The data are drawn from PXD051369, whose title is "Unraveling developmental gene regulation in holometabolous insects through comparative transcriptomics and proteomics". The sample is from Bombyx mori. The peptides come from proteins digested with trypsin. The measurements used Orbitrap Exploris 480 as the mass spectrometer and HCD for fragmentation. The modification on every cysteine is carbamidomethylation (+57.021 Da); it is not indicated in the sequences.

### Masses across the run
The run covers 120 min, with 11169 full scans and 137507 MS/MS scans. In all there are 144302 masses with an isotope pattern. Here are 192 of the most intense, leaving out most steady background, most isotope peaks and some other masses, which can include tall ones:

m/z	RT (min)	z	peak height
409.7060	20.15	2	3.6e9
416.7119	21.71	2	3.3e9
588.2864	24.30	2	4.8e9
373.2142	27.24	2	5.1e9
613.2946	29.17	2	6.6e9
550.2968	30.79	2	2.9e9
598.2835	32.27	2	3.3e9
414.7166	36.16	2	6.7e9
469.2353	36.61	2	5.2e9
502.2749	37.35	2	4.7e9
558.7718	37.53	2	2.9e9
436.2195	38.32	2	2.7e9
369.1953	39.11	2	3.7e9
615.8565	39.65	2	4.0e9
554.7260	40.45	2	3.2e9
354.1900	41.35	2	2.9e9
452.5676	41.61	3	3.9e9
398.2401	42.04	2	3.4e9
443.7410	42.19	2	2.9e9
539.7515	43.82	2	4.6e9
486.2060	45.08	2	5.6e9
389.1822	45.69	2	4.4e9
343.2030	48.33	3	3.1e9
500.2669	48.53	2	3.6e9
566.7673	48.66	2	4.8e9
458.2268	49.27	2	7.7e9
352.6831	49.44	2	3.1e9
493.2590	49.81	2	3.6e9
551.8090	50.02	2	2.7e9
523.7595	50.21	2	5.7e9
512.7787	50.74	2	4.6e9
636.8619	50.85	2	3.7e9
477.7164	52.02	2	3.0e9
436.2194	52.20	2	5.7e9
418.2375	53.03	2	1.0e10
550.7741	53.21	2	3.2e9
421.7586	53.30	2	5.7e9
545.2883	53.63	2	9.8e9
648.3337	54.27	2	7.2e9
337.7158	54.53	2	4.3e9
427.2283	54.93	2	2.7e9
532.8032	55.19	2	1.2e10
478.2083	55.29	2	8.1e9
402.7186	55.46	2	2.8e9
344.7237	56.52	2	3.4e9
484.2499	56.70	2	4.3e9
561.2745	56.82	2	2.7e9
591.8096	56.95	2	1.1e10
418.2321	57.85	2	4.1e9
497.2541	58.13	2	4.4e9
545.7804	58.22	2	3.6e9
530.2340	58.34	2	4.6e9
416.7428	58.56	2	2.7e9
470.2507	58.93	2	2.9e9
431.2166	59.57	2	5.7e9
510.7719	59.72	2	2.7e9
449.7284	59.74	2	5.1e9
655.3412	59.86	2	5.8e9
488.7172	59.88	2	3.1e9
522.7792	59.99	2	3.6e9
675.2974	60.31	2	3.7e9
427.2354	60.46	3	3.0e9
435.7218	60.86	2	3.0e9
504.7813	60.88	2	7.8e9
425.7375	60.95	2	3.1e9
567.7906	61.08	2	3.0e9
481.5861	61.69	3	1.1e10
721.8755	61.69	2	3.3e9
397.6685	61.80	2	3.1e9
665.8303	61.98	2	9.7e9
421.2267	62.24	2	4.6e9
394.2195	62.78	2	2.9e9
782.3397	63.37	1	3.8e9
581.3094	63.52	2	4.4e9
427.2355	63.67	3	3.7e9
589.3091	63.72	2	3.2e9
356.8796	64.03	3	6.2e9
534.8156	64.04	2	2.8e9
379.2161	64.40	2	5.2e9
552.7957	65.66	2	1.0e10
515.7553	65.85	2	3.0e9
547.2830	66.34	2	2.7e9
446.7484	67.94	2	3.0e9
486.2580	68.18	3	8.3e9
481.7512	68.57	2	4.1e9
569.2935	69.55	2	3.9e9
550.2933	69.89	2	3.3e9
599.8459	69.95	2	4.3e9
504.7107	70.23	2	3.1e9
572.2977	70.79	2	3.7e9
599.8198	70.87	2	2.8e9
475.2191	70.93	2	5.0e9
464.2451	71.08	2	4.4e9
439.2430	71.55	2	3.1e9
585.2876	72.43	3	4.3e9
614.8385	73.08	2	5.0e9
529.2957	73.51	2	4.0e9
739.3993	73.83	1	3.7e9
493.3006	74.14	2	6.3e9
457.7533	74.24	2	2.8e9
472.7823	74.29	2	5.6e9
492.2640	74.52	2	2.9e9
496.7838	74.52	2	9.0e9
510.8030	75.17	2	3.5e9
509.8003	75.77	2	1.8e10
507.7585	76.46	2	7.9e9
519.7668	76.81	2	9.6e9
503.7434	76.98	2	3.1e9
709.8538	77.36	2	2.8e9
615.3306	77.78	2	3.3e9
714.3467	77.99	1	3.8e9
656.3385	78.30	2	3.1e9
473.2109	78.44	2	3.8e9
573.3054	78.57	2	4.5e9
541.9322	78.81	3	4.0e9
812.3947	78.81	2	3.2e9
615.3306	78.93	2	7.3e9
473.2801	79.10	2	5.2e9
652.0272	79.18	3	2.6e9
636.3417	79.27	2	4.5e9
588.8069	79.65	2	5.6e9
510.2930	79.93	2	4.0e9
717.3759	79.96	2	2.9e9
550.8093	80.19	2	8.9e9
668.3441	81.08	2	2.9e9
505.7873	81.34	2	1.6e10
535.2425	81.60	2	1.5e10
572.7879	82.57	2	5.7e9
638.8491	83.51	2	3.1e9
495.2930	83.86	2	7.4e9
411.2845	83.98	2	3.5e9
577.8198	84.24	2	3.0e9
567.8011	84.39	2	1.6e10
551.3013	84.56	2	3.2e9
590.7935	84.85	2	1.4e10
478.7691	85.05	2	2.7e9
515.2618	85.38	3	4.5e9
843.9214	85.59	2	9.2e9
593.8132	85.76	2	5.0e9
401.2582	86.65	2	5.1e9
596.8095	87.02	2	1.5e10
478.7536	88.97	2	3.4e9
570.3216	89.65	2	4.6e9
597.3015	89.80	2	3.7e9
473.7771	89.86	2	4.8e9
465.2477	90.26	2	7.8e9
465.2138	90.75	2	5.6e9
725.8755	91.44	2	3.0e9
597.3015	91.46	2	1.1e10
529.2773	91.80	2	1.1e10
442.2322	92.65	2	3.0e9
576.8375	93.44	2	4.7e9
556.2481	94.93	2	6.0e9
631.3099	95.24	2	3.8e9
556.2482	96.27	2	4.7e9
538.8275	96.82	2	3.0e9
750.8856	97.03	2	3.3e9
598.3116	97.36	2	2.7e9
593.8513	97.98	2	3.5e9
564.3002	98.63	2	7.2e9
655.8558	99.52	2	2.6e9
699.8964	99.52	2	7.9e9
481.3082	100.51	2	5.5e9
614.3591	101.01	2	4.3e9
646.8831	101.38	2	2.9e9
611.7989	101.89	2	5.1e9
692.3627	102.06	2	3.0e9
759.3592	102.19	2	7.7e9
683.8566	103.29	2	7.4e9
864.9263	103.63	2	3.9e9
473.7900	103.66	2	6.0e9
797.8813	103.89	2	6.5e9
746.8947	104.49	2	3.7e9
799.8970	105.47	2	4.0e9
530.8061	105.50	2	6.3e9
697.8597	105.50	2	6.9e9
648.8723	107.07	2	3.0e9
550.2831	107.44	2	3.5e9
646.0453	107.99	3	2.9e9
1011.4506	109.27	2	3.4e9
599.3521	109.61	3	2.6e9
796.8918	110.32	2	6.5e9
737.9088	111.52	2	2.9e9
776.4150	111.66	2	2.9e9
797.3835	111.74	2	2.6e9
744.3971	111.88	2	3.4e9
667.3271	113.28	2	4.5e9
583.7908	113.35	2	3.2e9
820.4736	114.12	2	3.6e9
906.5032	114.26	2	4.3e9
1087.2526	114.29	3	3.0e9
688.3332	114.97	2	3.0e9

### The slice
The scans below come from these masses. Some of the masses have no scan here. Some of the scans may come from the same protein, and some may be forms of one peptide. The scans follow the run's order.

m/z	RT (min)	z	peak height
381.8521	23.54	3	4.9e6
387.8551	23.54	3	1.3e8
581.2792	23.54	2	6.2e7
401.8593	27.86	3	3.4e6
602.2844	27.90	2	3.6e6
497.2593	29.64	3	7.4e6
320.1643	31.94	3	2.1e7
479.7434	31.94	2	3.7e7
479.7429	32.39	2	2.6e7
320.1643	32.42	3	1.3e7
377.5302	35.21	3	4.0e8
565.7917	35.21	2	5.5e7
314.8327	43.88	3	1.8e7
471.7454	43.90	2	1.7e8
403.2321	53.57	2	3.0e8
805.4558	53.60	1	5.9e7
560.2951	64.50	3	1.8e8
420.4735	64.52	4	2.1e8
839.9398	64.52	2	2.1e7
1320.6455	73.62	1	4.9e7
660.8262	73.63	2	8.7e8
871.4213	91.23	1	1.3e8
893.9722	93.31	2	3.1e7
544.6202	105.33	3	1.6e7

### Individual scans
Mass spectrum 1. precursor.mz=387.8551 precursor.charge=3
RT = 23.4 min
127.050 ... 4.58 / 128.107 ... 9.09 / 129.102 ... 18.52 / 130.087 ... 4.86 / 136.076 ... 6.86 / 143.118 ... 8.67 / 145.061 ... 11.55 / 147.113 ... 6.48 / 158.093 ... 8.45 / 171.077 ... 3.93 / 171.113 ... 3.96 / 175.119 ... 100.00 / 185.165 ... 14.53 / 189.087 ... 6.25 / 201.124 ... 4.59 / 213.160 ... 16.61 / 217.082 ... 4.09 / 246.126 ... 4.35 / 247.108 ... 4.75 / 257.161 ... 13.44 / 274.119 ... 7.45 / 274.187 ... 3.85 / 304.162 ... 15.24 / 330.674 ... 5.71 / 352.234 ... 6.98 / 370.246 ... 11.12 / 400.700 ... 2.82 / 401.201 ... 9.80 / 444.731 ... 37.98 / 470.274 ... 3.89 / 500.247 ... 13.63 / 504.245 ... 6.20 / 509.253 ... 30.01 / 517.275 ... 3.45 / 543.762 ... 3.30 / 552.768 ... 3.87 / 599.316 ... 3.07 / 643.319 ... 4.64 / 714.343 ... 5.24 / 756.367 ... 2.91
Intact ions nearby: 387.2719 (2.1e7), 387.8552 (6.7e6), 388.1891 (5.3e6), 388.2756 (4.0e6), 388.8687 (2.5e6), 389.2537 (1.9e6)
Best match: GSEDIRAEER [99%]
From: Myofilin variant A (778476, A0A8R2C6T2)
Fragment matches: b(2)-H2O = 127.050; b(2) = 145.061; y(1)-NH3 = 158.093; y(1) = 175.119; SE-CO internal = 189.087; SE internal = 217.082; y(2) = 304.162; y(5)^2 = 330.674; y(7)^2 = 444.731; IRAE internal = 470.274; y(8)-H2O^2 = 500.247; y(4) = 504.245; y(8)^2 = 509.253; y(9)-H2O^2 = 543.762; y(9)^2 = 552.768; y(5)-NH3 = 643.319

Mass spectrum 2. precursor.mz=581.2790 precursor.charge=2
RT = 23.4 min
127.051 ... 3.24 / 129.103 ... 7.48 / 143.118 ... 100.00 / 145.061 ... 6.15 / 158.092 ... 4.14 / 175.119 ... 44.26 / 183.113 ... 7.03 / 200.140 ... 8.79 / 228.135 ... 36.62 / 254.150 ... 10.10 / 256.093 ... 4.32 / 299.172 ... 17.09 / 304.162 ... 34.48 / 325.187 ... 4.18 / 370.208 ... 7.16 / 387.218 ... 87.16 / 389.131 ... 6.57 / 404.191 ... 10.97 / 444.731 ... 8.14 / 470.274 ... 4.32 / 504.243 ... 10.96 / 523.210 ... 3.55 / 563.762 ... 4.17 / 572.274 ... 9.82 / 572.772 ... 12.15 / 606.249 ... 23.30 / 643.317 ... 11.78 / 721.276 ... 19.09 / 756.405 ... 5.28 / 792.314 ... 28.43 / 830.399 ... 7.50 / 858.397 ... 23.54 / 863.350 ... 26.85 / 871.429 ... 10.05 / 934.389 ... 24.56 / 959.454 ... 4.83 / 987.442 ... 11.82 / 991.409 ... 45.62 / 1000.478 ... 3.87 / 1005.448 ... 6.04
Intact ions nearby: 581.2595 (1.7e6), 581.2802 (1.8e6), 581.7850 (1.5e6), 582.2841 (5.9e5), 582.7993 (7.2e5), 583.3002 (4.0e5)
The same neutral mass as scan 1, in a different charge state and at about the same time. Shared peaks include scan 1's b(2), y(1), y(2), y(4) and y(7)^2.
Best match: GSEDIRAEER [99%]
From: Myofilin variant A (778476, A0A8R2C6T2)
Fragment matches: b(2)-H2O = 127.051; b(2) = 145.061; y(1)-NH3 = 158.092; y(1) = 175.119; b(3)-H2O = 256.093; y(2) = 304.162; y(6)^2 = 387.218; b(4) = 389.131; y(7)^2 = 444.731; IRAE internal = 470.274; y(4) = 504.243; prec-H2O^2 = 572.274; prec-NH3^2 = 572.772; y(5)-NH3 = 643.317; y(6)-NH3 = 756.405; a(8) = 830.399; b(8) = 858.397; y(7)-NH3 = 871.429; b(9) = 987.442; y(8)-NH3 = 1000.478

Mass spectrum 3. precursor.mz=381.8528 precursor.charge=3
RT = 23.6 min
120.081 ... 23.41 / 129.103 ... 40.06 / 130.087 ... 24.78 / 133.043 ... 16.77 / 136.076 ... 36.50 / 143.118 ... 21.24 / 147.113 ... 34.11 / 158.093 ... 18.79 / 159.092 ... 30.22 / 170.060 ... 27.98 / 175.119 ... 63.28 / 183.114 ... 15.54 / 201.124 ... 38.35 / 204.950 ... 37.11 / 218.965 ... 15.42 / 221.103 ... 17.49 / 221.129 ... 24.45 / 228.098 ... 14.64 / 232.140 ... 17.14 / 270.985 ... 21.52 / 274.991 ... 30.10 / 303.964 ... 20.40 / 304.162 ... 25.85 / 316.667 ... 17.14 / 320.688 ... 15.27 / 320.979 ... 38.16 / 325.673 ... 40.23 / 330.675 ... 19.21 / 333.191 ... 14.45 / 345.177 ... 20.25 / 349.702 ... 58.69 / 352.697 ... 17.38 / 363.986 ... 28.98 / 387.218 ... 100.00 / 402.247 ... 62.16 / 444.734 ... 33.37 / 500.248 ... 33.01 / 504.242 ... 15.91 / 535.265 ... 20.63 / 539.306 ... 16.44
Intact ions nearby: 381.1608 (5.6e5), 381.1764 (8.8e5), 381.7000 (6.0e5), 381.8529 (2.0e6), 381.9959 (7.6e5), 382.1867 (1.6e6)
Against scan 2, the neutral mass is about 18.01 Da lighter. Shared peaks include scan 2's y(1), y(2), y(4), y(6)^2 and y(7)^2.
Best match: GSE(-18.01)DIRAEER [75%] or GSED(-18.01)IRAEER [10%]
These differ only in where the modification sits.
From: Myofilin variant A (778476, A0A8R2C6T2)
Fragment matches for the leading candidate: y(1)-NH3 = 158.093; y(1) = 175.119; a(3) = 228.098; y(2) = 304.162; y(5)^2 = 330.675; y(6)^2 = 387.218; y(7)^2 = 444.734; y(8)^2 = 500.248; y(4) = 504.242

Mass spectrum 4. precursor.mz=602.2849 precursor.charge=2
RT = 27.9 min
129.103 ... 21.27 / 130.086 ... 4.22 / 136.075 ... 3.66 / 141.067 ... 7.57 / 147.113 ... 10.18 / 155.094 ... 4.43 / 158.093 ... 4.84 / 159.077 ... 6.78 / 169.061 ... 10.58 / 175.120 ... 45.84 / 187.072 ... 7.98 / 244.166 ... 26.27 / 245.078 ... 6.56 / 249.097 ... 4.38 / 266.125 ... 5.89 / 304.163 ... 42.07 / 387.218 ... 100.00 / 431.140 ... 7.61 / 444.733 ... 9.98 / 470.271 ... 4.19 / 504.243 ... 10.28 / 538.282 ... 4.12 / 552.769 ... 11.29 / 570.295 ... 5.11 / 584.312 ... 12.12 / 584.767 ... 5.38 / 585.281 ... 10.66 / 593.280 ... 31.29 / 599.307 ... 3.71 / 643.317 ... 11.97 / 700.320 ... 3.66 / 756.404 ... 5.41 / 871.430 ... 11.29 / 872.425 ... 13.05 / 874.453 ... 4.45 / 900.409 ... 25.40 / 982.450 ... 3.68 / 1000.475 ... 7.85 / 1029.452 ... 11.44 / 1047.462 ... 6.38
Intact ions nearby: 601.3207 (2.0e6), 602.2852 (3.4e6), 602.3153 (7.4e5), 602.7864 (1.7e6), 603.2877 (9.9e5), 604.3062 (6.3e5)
Relative to scan 1, the neutral mass is about 42.01 Da heavier. Recurring here: scan 1's y(1), y(2), y(4), y(7)^2 and y(9)^2. Shifted by that mass: scan 1's b(2) to 187.072.
Best match: (+42.01)-GSEDIRAEER [85%]
From: Myofilin variant A (778476, A0A8R2C6T2)
Fragment matches: y(1)-NH3 = 158.093; a(2) = 159.077; b(2)-H2O = 169.061; y(1) = 175.120; b(2) = 187.072; ED internal = 245.078; y(2) = 304.163; y(6)^2 = 387.218; b(4) = 431.140; y(7)^2 = 444.733; IRAE internal = 470.271; y(4) = 504.243; y(9)^2 = 552.769; prec-H2O^2 = 593.280; y(5)-NH3 = 643.317; y(6)-NH3 = 756.404; y(7)-NH3 = 871.430; b(8) = 900.409; y(8)-NH3 = 1000.475; b(9) = 1029.452

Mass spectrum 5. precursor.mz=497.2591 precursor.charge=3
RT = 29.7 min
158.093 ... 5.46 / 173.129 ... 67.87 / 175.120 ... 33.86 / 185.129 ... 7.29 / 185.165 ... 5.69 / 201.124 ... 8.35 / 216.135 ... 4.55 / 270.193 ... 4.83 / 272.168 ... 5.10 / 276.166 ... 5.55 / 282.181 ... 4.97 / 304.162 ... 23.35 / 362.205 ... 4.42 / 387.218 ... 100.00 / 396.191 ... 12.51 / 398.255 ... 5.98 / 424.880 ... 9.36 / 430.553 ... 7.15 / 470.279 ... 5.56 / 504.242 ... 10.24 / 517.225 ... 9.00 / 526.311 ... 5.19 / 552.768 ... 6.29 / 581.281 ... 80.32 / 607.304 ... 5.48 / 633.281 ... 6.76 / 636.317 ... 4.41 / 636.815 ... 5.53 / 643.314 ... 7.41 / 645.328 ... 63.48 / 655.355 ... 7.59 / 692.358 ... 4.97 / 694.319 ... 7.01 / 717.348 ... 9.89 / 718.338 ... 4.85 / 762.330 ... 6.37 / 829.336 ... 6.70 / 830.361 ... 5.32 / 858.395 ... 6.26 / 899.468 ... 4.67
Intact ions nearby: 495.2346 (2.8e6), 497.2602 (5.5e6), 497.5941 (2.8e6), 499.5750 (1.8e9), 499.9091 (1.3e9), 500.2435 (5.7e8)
Relative to scan 1, the neutral mass is about 328.21 Da heavier. The peaks in common include scan 1's y(1), y(2), y(4) and y(9)^2.
Best match: SLKGSEDIRAEER [99%]
From: Myofilin variant A (778476, A0A8R2C6T2)
Fragment matches: y(1)-NH3 = 158.093; a(2) = 173.129; y(1) = 175.120; b(2) = 201.124; IR internal = 270.193; y(2) = 304.162; y(6)^2 = 387.218; y(11)^3 = 430.553; y(4) = 504.242; y(9)^2 = 552.768; y(10)^2 = 581.281; y(11)-H2O^2 = 636.317; y(11)-NH3^2 = 636.815; y(5)-NH3 = 643.314; y(11)^2 = 645.328; b(7) = 717.348

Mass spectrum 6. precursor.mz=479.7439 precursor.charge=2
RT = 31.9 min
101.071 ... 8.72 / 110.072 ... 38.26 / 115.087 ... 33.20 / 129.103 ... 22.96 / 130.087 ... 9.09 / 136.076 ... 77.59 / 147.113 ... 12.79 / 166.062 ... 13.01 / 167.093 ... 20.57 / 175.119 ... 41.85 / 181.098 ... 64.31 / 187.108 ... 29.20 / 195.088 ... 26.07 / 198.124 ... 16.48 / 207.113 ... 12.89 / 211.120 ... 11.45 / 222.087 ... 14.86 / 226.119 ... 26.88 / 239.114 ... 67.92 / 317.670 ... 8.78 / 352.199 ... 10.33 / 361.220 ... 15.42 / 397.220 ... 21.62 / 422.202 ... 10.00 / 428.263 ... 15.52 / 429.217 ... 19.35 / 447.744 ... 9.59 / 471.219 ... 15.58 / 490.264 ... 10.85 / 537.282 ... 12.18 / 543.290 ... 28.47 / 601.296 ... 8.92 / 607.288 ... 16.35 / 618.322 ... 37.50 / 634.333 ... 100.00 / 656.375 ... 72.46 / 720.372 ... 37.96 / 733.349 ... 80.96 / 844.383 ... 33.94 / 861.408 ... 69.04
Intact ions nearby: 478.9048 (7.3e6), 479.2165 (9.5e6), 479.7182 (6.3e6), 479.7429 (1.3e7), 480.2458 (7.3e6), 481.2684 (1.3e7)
Best match: THLDM(+15.99)IGR [99%]
From: Myofilin variant A (778476, A0A8R2C6T2)
Fragment matches: H immonium = 110.072; y(1) = 175.119; a(2) = 211.120; b(2) = 239.114; b(3) = 352.199; y(7)-CH4SO^2 = 397.220; y(4)-CH4SO = 428.263; y(7)^2 = 429.217; prec-CH4SO^2 = 447.744; y(5)-CH4SO = 543.290; y(5) = 607.288; y(6)-CH4SO = 656.375; y(6) = 720.372

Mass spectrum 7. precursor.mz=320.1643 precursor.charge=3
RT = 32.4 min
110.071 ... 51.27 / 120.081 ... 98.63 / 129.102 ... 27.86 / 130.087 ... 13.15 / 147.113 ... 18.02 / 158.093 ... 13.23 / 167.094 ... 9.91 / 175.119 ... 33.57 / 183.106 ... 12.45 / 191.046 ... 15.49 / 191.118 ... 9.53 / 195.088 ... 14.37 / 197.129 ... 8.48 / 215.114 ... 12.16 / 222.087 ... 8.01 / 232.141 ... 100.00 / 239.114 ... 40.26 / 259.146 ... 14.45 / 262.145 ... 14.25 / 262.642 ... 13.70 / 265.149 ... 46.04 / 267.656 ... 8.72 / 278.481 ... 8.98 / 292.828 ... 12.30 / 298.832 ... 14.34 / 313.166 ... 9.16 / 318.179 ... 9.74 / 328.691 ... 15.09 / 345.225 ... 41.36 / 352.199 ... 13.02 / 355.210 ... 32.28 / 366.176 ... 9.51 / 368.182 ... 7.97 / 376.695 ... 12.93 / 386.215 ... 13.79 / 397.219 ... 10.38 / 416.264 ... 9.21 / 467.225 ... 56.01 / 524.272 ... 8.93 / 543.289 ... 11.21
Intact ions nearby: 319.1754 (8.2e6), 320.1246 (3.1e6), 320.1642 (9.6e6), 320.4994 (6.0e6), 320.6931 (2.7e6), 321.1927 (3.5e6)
Same neutral mass as scan 6, at another charge and at about the same time. Shared peaks include that scan's b(2), b(3) and y(1).
Best match: THLDM(+15.99)IGR [99%]
From: Myofilin variant A (778476, A0A8R2C6T2)
Fragment matches: H immonium = 110.071; y(1)-NH3 = 158.093; y(1) = 175.119; y(2)-NH3 = 215.114; y(2) = 232.141; b(2) = 239.114; prec-CH4SO^3 = 298.832; y(3) = 345.225; b(3) = 352.199; HLD internal = 366.176; b(4) = 467.225; y(5)-CH4SO = 543.289

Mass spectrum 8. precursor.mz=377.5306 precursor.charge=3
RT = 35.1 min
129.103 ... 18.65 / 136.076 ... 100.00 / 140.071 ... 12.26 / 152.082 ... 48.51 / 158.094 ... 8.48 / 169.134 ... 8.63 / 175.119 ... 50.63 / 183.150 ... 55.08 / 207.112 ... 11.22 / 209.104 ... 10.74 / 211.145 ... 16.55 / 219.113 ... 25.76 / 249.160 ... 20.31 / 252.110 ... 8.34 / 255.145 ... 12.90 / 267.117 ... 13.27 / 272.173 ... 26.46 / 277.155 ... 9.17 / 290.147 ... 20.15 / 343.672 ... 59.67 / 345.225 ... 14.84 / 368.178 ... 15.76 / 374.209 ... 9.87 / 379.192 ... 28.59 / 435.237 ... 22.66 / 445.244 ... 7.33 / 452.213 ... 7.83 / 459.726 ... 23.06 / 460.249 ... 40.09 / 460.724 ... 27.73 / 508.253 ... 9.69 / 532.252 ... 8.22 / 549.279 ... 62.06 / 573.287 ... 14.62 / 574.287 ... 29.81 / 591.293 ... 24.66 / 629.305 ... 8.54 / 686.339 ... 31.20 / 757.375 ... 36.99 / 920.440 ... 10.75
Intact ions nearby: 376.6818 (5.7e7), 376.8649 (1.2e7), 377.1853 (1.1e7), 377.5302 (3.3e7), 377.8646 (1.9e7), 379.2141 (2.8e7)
Best match: PIYAHNYPR [99%]
From: Myofilin variant A (778476, A0A8R2C6T2)
Fragment matches: Y immonium = 136.076; y(1)-NH3 = 158.094; y(1) = 175.119; a(2) = 183.150; AH internal = 209.104; b(2) = 211.145; IY-CO internal = 249.160; HN internal = 252.110; y(2)-NH3 = 255.145; y(2) = 272.173; IY internal = 277.155; y(5)^2 = 343.672; b(3) = 374.209; y(6)^2 = 379.192; y(3) = 435.237; b(4) = 445.244; y(7)-NH3^2 = 452.213; y(7)^2 = 460.724; y(4)-NH3 = 532.252; y(4) = 549.279; y(5) = 686.339; y(6) = 757.375; y(7) = 920.440

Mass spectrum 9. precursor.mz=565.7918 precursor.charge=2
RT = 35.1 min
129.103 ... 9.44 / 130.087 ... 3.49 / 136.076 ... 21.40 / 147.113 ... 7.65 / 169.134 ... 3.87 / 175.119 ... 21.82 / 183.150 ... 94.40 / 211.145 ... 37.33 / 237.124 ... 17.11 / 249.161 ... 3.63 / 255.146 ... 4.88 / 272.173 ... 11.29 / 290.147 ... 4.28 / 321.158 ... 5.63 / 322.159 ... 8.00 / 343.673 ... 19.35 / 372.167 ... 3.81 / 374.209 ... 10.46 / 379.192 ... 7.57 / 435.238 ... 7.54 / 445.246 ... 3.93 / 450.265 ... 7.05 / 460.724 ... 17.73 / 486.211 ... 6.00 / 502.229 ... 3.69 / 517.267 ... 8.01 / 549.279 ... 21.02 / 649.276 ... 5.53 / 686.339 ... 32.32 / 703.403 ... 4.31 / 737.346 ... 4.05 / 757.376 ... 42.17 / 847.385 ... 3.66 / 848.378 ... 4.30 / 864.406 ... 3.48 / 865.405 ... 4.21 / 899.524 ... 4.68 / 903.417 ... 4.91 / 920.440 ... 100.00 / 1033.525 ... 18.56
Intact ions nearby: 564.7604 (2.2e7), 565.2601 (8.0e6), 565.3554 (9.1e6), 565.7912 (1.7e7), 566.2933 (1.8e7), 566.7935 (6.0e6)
Same neutral mass as scan 8, in a different charge state and at about the same time. The peaks in common include that scan's y(3), y(4), y(5), y(5)^2, y(6), y(6)^2, y(7) and y(7)^2.
Best match: PIYAHNYPR [99%]
From: Myofilin variant A (778476, A0A8R2C6T2)
Fragment matches: Y immonium = 136.076; y(1) = 175.119; a(2) = 183.150; b(2) = 211.145; y(2)-NH3 = 255.146; y(2) = 272.173; y(5)^2 = 343.673; YAH internal = 372.167; b(3) = 374.209; y(6)^2 = 379.192; y(3) = 435.238; b(4) = 445.246; y(7)^2 = 460.724; YAHN internal = 486.211; y(8)^2 = 517.267; y(4) = 549.279; y(5) = 686.339; y(6) = 757.376; y(7)-NH3 = 903.417; y(7) = 920.440; y(8) = 1033.525

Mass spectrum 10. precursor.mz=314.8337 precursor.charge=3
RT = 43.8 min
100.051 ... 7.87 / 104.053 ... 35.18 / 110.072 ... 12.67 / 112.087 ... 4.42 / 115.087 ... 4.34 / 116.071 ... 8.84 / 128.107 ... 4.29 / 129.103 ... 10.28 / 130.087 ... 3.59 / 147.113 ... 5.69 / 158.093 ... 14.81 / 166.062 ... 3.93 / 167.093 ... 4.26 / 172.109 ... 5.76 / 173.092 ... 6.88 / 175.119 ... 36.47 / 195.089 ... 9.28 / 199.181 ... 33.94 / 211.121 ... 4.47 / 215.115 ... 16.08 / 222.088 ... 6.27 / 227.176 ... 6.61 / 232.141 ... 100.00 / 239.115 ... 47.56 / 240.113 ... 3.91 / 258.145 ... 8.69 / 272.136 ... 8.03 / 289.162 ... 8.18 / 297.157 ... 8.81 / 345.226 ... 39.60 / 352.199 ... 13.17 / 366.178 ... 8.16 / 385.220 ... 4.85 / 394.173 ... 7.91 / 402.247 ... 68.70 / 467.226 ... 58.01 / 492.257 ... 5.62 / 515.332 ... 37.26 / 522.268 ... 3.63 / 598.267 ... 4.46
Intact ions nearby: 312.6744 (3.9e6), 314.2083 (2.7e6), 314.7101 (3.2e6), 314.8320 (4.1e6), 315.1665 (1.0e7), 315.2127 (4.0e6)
Relative to scan 7, this peptide measures about 15.99 Da lighter. Recurring here: that scan's b(2), b(3), b(4), y(1), y(2) and y(3).
Best match: THLDMIGR [99%]
From: Myofilin variant A (778476, A0A8R2C6T2)
Fragment matches: M immonium = 104.053; H immonium = 110.072; R-NH3 immonium = 112.087; y(1)-NH3 = 158.093; y(1) = 175.119; a(2) = 211.121; y(2)-NH3 = 215.115; y(2) = 232.141; b(2) = 239.115; y(3) = 345.226; b(3) = 352.199; HLD internal = 366.178; b(4) = 467.226; b(5) = 598.267

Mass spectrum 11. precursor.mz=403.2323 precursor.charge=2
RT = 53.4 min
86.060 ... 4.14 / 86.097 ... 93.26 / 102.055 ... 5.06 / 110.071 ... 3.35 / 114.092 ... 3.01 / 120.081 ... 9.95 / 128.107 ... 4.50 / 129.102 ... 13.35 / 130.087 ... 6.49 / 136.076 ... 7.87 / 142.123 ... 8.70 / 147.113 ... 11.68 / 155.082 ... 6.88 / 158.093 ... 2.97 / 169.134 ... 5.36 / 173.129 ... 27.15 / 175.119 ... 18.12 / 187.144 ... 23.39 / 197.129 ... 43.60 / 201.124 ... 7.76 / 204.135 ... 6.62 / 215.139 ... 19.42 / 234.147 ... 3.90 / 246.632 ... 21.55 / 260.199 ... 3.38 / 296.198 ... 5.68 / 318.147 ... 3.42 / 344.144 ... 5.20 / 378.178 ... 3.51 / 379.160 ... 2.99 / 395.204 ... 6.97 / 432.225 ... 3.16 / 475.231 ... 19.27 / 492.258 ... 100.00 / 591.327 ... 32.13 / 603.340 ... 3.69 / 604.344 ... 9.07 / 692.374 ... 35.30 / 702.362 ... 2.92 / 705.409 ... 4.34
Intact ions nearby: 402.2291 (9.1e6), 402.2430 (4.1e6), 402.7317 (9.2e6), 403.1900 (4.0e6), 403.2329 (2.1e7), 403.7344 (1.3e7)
Best match: ITVPGYR [99%]
From: Myofilin variant A (778476, A0A8R2C6T2)
Fragment matches: L/I immonium = 86.097; Y immonium = 136.076; PG internal = 155.082; y(1)-NH3 = 158.093; TV-CO internal = 173.129; y(1) = 175.119; a(2) = 187.144; b(2)-H2O = 197.129; TV internal = 201.124; b(2) = 215.139; y(4)^2 = 246.632; b(3)-H2O = 296.198; PGY internal = 318.147; y(3)-NH3 = 378.178; y(3) = 395.204; y(4)-NH3 = 475.231; y(4) = 492.258; y(5) = 591.327; y(6) = 692.374

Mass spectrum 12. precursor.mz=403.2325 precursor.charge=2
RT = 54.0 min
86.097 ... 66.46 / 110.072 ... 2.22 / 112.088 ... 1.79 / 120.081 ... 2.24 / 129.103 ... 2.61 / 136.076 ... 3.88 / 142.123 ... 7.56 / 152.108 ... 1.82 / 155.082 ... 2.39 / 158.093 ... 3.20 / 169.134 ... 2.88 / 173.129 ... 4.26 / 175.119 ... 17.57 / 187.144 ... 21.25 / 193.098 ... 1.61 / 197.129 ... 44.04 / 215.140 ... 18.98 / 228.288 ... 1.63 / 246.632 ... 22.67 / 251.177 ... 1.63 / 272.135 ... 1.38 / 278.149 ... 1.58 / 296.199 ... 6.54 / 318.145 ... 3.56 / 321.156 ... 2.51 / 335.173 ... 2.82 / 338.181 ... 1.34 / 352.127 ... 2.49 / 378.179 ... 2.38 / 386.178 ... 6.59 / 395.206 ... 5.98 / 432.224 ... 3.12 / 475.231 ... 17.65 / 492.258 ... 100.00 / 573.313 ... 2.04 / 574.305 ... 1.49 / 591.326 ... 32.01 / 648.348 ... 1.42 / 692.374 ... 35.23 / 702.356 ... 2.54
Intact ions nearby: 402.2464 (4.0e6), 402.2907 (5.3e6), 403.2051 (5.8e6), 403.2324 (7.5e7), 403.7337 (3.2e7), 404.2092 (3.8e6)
The same precursor as scan 11. Shared peaks include scan 11's b(2), y(1), y(3), y(4), y(4)^2, y(5) and y(6).
Best match: ITVPGYR [99%]
From: Myofilin variant A (778476, A0A8R2C6T2)
Fragment matches: L/I immonium = 86.097; R-NH3 immonium = 112.088; Y immonium = 136.076; PG internal = 155.082; y(1)-NH3 = 158.093; y(1) = 175.119; a(2) = 187.144; b(2)-H2O = 197.129; b(2) = 215.140; y(4)^2 = 246.632; b(3)-H2O = 296.199; PGY internal = 318.145; y(2)-NH3 = 321.156; y(2) = 338.181; y(3)-NH3 = 378.179; y(3) = 395.206; y(4)-NH3 = 475.231; y(4) = 492.258; y(5)-NH3 = 574.305; y(5) = 591.326; y(6) = 692.374

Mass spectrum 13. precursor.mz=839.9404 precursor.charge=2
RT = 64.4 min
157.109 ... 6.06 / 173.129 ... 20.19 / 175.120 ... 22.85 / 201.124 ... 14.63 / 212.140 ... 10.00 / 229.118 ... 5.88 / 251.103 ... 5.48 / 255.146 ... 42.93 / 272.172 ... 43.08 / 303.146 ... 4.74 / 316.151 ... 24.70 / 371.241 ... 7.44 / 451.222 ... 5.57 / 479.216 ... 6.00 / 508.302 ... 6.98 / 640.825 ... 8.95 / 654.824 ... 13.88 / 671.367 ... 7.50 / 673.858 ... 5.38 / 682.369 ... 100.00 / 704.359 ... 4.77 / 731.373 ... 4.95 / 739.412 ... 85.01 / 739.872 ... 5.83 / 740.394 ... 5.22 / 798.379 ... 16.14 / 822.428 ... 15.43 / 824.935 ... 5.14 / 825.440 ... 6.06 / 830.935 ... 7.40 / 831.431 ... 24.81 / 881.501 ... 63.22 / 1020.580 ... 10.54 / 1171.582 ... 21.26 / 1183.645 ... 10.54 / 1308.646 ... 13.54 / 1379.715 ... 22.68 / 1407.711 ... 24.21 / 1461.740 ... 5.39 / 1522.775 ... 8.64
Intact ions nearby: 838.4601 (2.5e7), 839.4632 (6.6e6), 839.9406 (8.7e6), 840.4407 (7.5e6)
Best match: SLDYYRPIYHVPR [99%]
From: Myofilin variant A (778476, A0A8R2C6T2)
Fragment matches: y(1)-H2O = 157.109; a(2) = 173.129; y(1) = 175.120; b(2) = 201.124; LD internal = 229.118; y(2)-NH3 = 255.146; y(2) = 272.172; b(3) = 316.151; y(3) = 371.241; a(4) = 451.222; b(4) = 479.216; y(4) = 508.302; b(10)^2 = 654.824; y(5) = 671.367; y(10)-NH3^2 = 673.858; y(10)^2 = 682.369; b(11)^2 = 704.359; y(11)-NH3^2 = 731.373; b(6) = 798.379; prec-H2O^2 = 830.935; prec-NH3^2 = 831.431; y(7) = 881.501; y(8)-NH3 = 1020.580; b(9) = 1171.582; y(9)-NH3 = 1183.645; b(10) = 1308.646; a(11) = 1379.715; b(11) = 1407.711; y(11)-NH3 = 1461.740

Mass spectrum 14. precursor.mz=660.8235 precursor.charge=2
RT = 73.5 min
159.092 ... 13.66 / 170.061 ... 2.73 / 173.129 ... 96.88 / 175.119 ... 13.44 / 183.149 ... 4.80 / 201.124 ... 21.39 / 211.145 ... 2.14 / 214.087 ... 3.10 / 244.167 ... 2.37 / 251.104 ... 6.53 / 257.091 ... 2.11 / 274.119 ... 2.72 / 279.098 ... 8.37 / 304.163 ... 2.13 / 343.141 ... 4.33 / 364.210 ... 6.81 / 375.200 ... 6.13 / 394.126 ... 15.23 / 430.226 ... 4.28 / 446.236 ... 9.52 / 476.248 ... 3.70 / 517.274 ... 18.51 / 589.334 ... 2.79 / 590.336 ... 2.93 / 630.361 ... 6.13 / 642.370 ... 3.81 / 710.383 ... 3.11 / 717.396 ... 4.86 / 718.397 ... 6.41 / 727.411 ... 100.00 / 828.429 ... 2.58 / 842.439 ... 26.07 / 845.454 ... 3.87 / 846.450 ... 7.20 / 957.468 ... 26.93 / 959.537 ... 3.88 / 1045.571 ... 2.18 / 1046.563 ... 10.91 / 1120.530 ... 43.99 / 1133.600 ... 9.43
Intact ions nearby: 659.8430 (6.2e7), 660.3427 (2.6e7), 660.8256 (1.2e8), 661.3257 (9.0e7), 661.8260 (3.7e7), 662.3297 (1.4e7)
Best match: SIYDDPIAAAER [99%]
From: Myofilin variant A (778476, A0A8R2C6T2)
Fragment matches: a(2) = 173.129; y(1) = 175.119; PI-CO internal = 183.149; b(2) = 201.124; PI internal = 211.145; YD-CO internal = 251.104; YD internal = 279.098; y(2) = 304.163; y(7)^2 = 364.210; y(3) = 375.200; YDD internal = 394.126; y(4) = 446.236; y(5) = 517.274; y(6) = 630.361; y(7)-NH3 = 710.383; y(7) = 727.411; y(8) = 842.439; y(9) = 957.468; y(10) = 1120.530
Probably mixed in: WSSLQQLTAER (2+, m/z 659.84): b(2) = 274.119; y(4) = 476.248; y(5) = 589.334; y(6) = 717.396; y(7) = 845.454; y(9) = 1045.571

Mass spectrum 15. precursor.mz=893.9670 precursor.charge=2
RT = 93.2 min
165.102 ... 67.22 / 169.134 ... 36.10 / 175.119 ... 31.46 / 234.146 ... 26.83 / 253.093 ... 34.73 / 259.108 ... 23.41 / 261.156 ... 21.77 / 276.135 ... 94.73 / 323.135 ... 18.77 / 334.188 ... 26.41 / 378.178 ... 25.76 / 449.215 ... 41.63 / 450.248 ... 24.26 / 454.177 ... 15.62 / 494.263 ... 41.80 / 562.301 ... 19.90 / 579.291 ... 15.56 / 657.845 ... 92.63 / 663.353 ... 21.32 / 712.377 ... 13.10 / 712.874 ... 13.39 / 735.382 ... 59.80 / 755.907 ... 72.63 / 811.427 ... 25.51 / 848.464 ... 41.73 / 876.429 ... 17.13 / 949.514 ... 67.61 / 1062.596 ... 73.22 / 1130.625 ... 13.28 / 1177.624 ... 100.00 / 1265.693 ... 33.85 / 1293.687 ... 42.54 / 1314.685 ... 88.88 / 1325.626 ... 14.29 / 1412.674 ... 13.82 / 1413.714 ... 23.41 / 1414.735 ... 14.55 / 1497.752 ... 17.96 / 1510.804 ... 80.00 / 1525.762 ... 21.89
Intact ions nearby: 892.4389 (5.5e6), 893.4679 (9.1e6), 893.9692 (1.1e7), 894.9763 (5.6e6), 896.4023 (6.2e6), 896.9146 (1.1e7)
Best match: FQPVHDLTIGVEFGAR via the M+1 peak [90%]
From: Ras-related protein Rab-2A (733057, A0A8R2C9I4)
Fragment matches: y(1) = 175.119; HD internal = 253.093; b(2)-NH3 = 259.108; b(2) = 276.135; PVH internal = 334.188; PVHD internal = 449.215; y(4) = 450.248; PVHDL internal = 562.301; y(5) = 579.291; y(12)^2 = 657.845; y(7) = 735.382; y(14)^2 = 755.907; y(15)-NH3^2 = 811.427; y(8) = 848.464; y(9) = 949.514; y(10) = 1062.596; y(11) = 1177.624; y(12) = 1314.685; y(14) = 1510.804

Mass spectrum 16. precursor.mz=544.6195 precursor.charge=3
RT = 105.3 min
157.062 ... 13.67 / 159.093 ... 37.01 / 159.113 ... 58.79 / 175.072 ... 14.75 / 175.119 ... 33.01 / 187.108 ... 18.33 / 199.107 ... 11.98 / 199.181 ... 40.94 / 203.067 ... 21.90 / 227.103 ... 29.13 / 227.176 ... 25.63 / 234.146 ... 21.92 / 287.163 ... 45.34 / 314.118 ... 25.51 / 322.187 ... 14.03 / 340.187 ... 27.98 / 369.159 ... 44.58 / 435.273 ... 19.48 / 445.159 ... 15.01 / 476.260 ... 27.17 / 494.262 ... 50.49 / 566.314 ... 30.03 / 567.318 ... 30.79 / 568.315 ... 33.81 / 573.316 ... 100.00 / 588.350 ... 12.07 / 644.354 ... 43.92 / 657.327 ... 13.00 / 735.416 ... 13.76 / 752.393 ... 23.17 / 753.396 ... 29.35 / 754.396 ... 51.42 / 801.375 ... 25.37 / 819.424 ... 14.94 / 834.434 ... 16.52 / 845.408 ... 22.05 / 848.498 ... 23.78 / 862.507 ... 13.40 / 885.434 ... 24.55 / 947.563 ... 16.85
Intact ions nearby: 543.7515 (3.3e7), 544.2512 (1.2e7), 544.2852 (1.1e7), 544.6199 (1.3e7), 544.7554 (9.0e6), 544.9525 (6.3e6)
Best match: SVFPELLSTYPYSK via the M+1 peak [90%]
From: Myofilin variant A (778476, A0A8R2C6T2)
Fragment matches: a(2) = 159.113; b(2) = 187.108; y(3)^2 = 199.107; y(2) = 234.146; y(4) = 494.262; y(5) = 657.327; y(7) = 845.408

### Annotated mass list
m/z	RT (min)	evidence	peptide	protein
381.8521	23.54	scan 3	GSE(-18.01)DIRAEER (site uncertain)	Myofilin variant A (A0A8R2C6T2)
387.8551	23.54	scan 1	GSEDIRAEER	Myofilin variant A (A0A8R2C6T2)
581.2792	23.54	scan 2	GSEDIRAEER	Myofilin variant A (A0A8R2C6T2)
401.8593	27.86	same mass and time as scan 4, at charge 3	(+42.01)-GSEDIRAEER	Myofilin variant A (A0A8R2C6T2)
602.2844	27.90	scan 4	(+42.01)-GSEDIRAEER	Myofilin variant A (A0A8R2C6T2)
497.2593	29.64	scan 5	SLKGSEDIRAEER	Myofilin variant A (A0A8R2C6T2)
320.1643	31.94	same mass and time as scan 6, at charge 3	THLDM(+15.99)IGR	Myofilin variant A (A0A8R2C6T2)
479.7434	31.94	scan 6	THLDM(+15.99)IGR	Myofilin variant A (A0A8R2C6T2)
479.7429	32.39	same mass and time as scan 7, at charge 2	THLDM(+15.99)IGR	Myofilin variant A (A0A8R2C6T2)
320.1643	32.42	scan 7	THLDM(+15.99)IGR	Myofilin variant A (A0A8R2C6T2)
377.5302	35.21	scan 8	PIYAHNYPR	Myofilin variant A (A0A8R2C6T2)
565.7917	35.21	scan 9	PIYAHNYPR	Myofilin variant A (A0A8R2C6T2)
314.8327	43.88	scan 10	THLDMIGR	Myofilin variant A (A0A8R2C6T2)
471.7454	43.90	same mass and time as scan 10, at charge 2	THLDMIGR	Myofilin variant A (A0A8R2C6T2)
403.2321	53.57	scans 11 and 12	ITVPGYR	Myofilin variant A (A0A8R2C6T2)
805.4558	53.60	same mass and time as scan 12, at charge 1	ITVPGYR	Myofilin variant A (A0A8R2C6T2)
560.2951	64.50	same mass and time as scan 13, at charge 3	SLDYYRPIYHVPR	Myofilin variant A (A0A8R2C6T2)
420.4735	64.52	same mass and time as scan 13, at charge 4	SLDYYRPIYHVPR	Myofilin variant A (A0A8R2C6T2)
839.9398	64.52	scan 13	SLDYYRPIYHVPR	Myofilin variant A (A0A8R2C6T2)
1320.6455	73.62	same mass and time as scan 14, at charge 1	SIYDDPIAAAER	Myofilin variant A (A0A8R2C6T2)
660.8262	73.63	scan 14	SIYDDPIAAAER	Myofilin variant A (A0A8R2C6T2)
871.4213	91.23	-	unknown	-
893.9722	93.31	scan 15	FQPVHDLTIGVEFGAR via the M+1 peak	Ras-related protein Rab-2A (A0A8R2C9I4)
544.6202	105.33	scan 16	SVFPELLSTYPYSK via the M+1 peak	Myofilin variant A (A0A8R2C6T2)

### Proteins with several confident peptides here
- Scans 1, 2, 3, 4, 5, 6, 7, 8, 9, 10, 11, 12, 13, 14 and 16: 8 peptides of Myofilin variant A (778476, A0A8R2C6T2). These scans cover residues 4-11, 28-40, 47-79 and 94-115 of its 326 residues.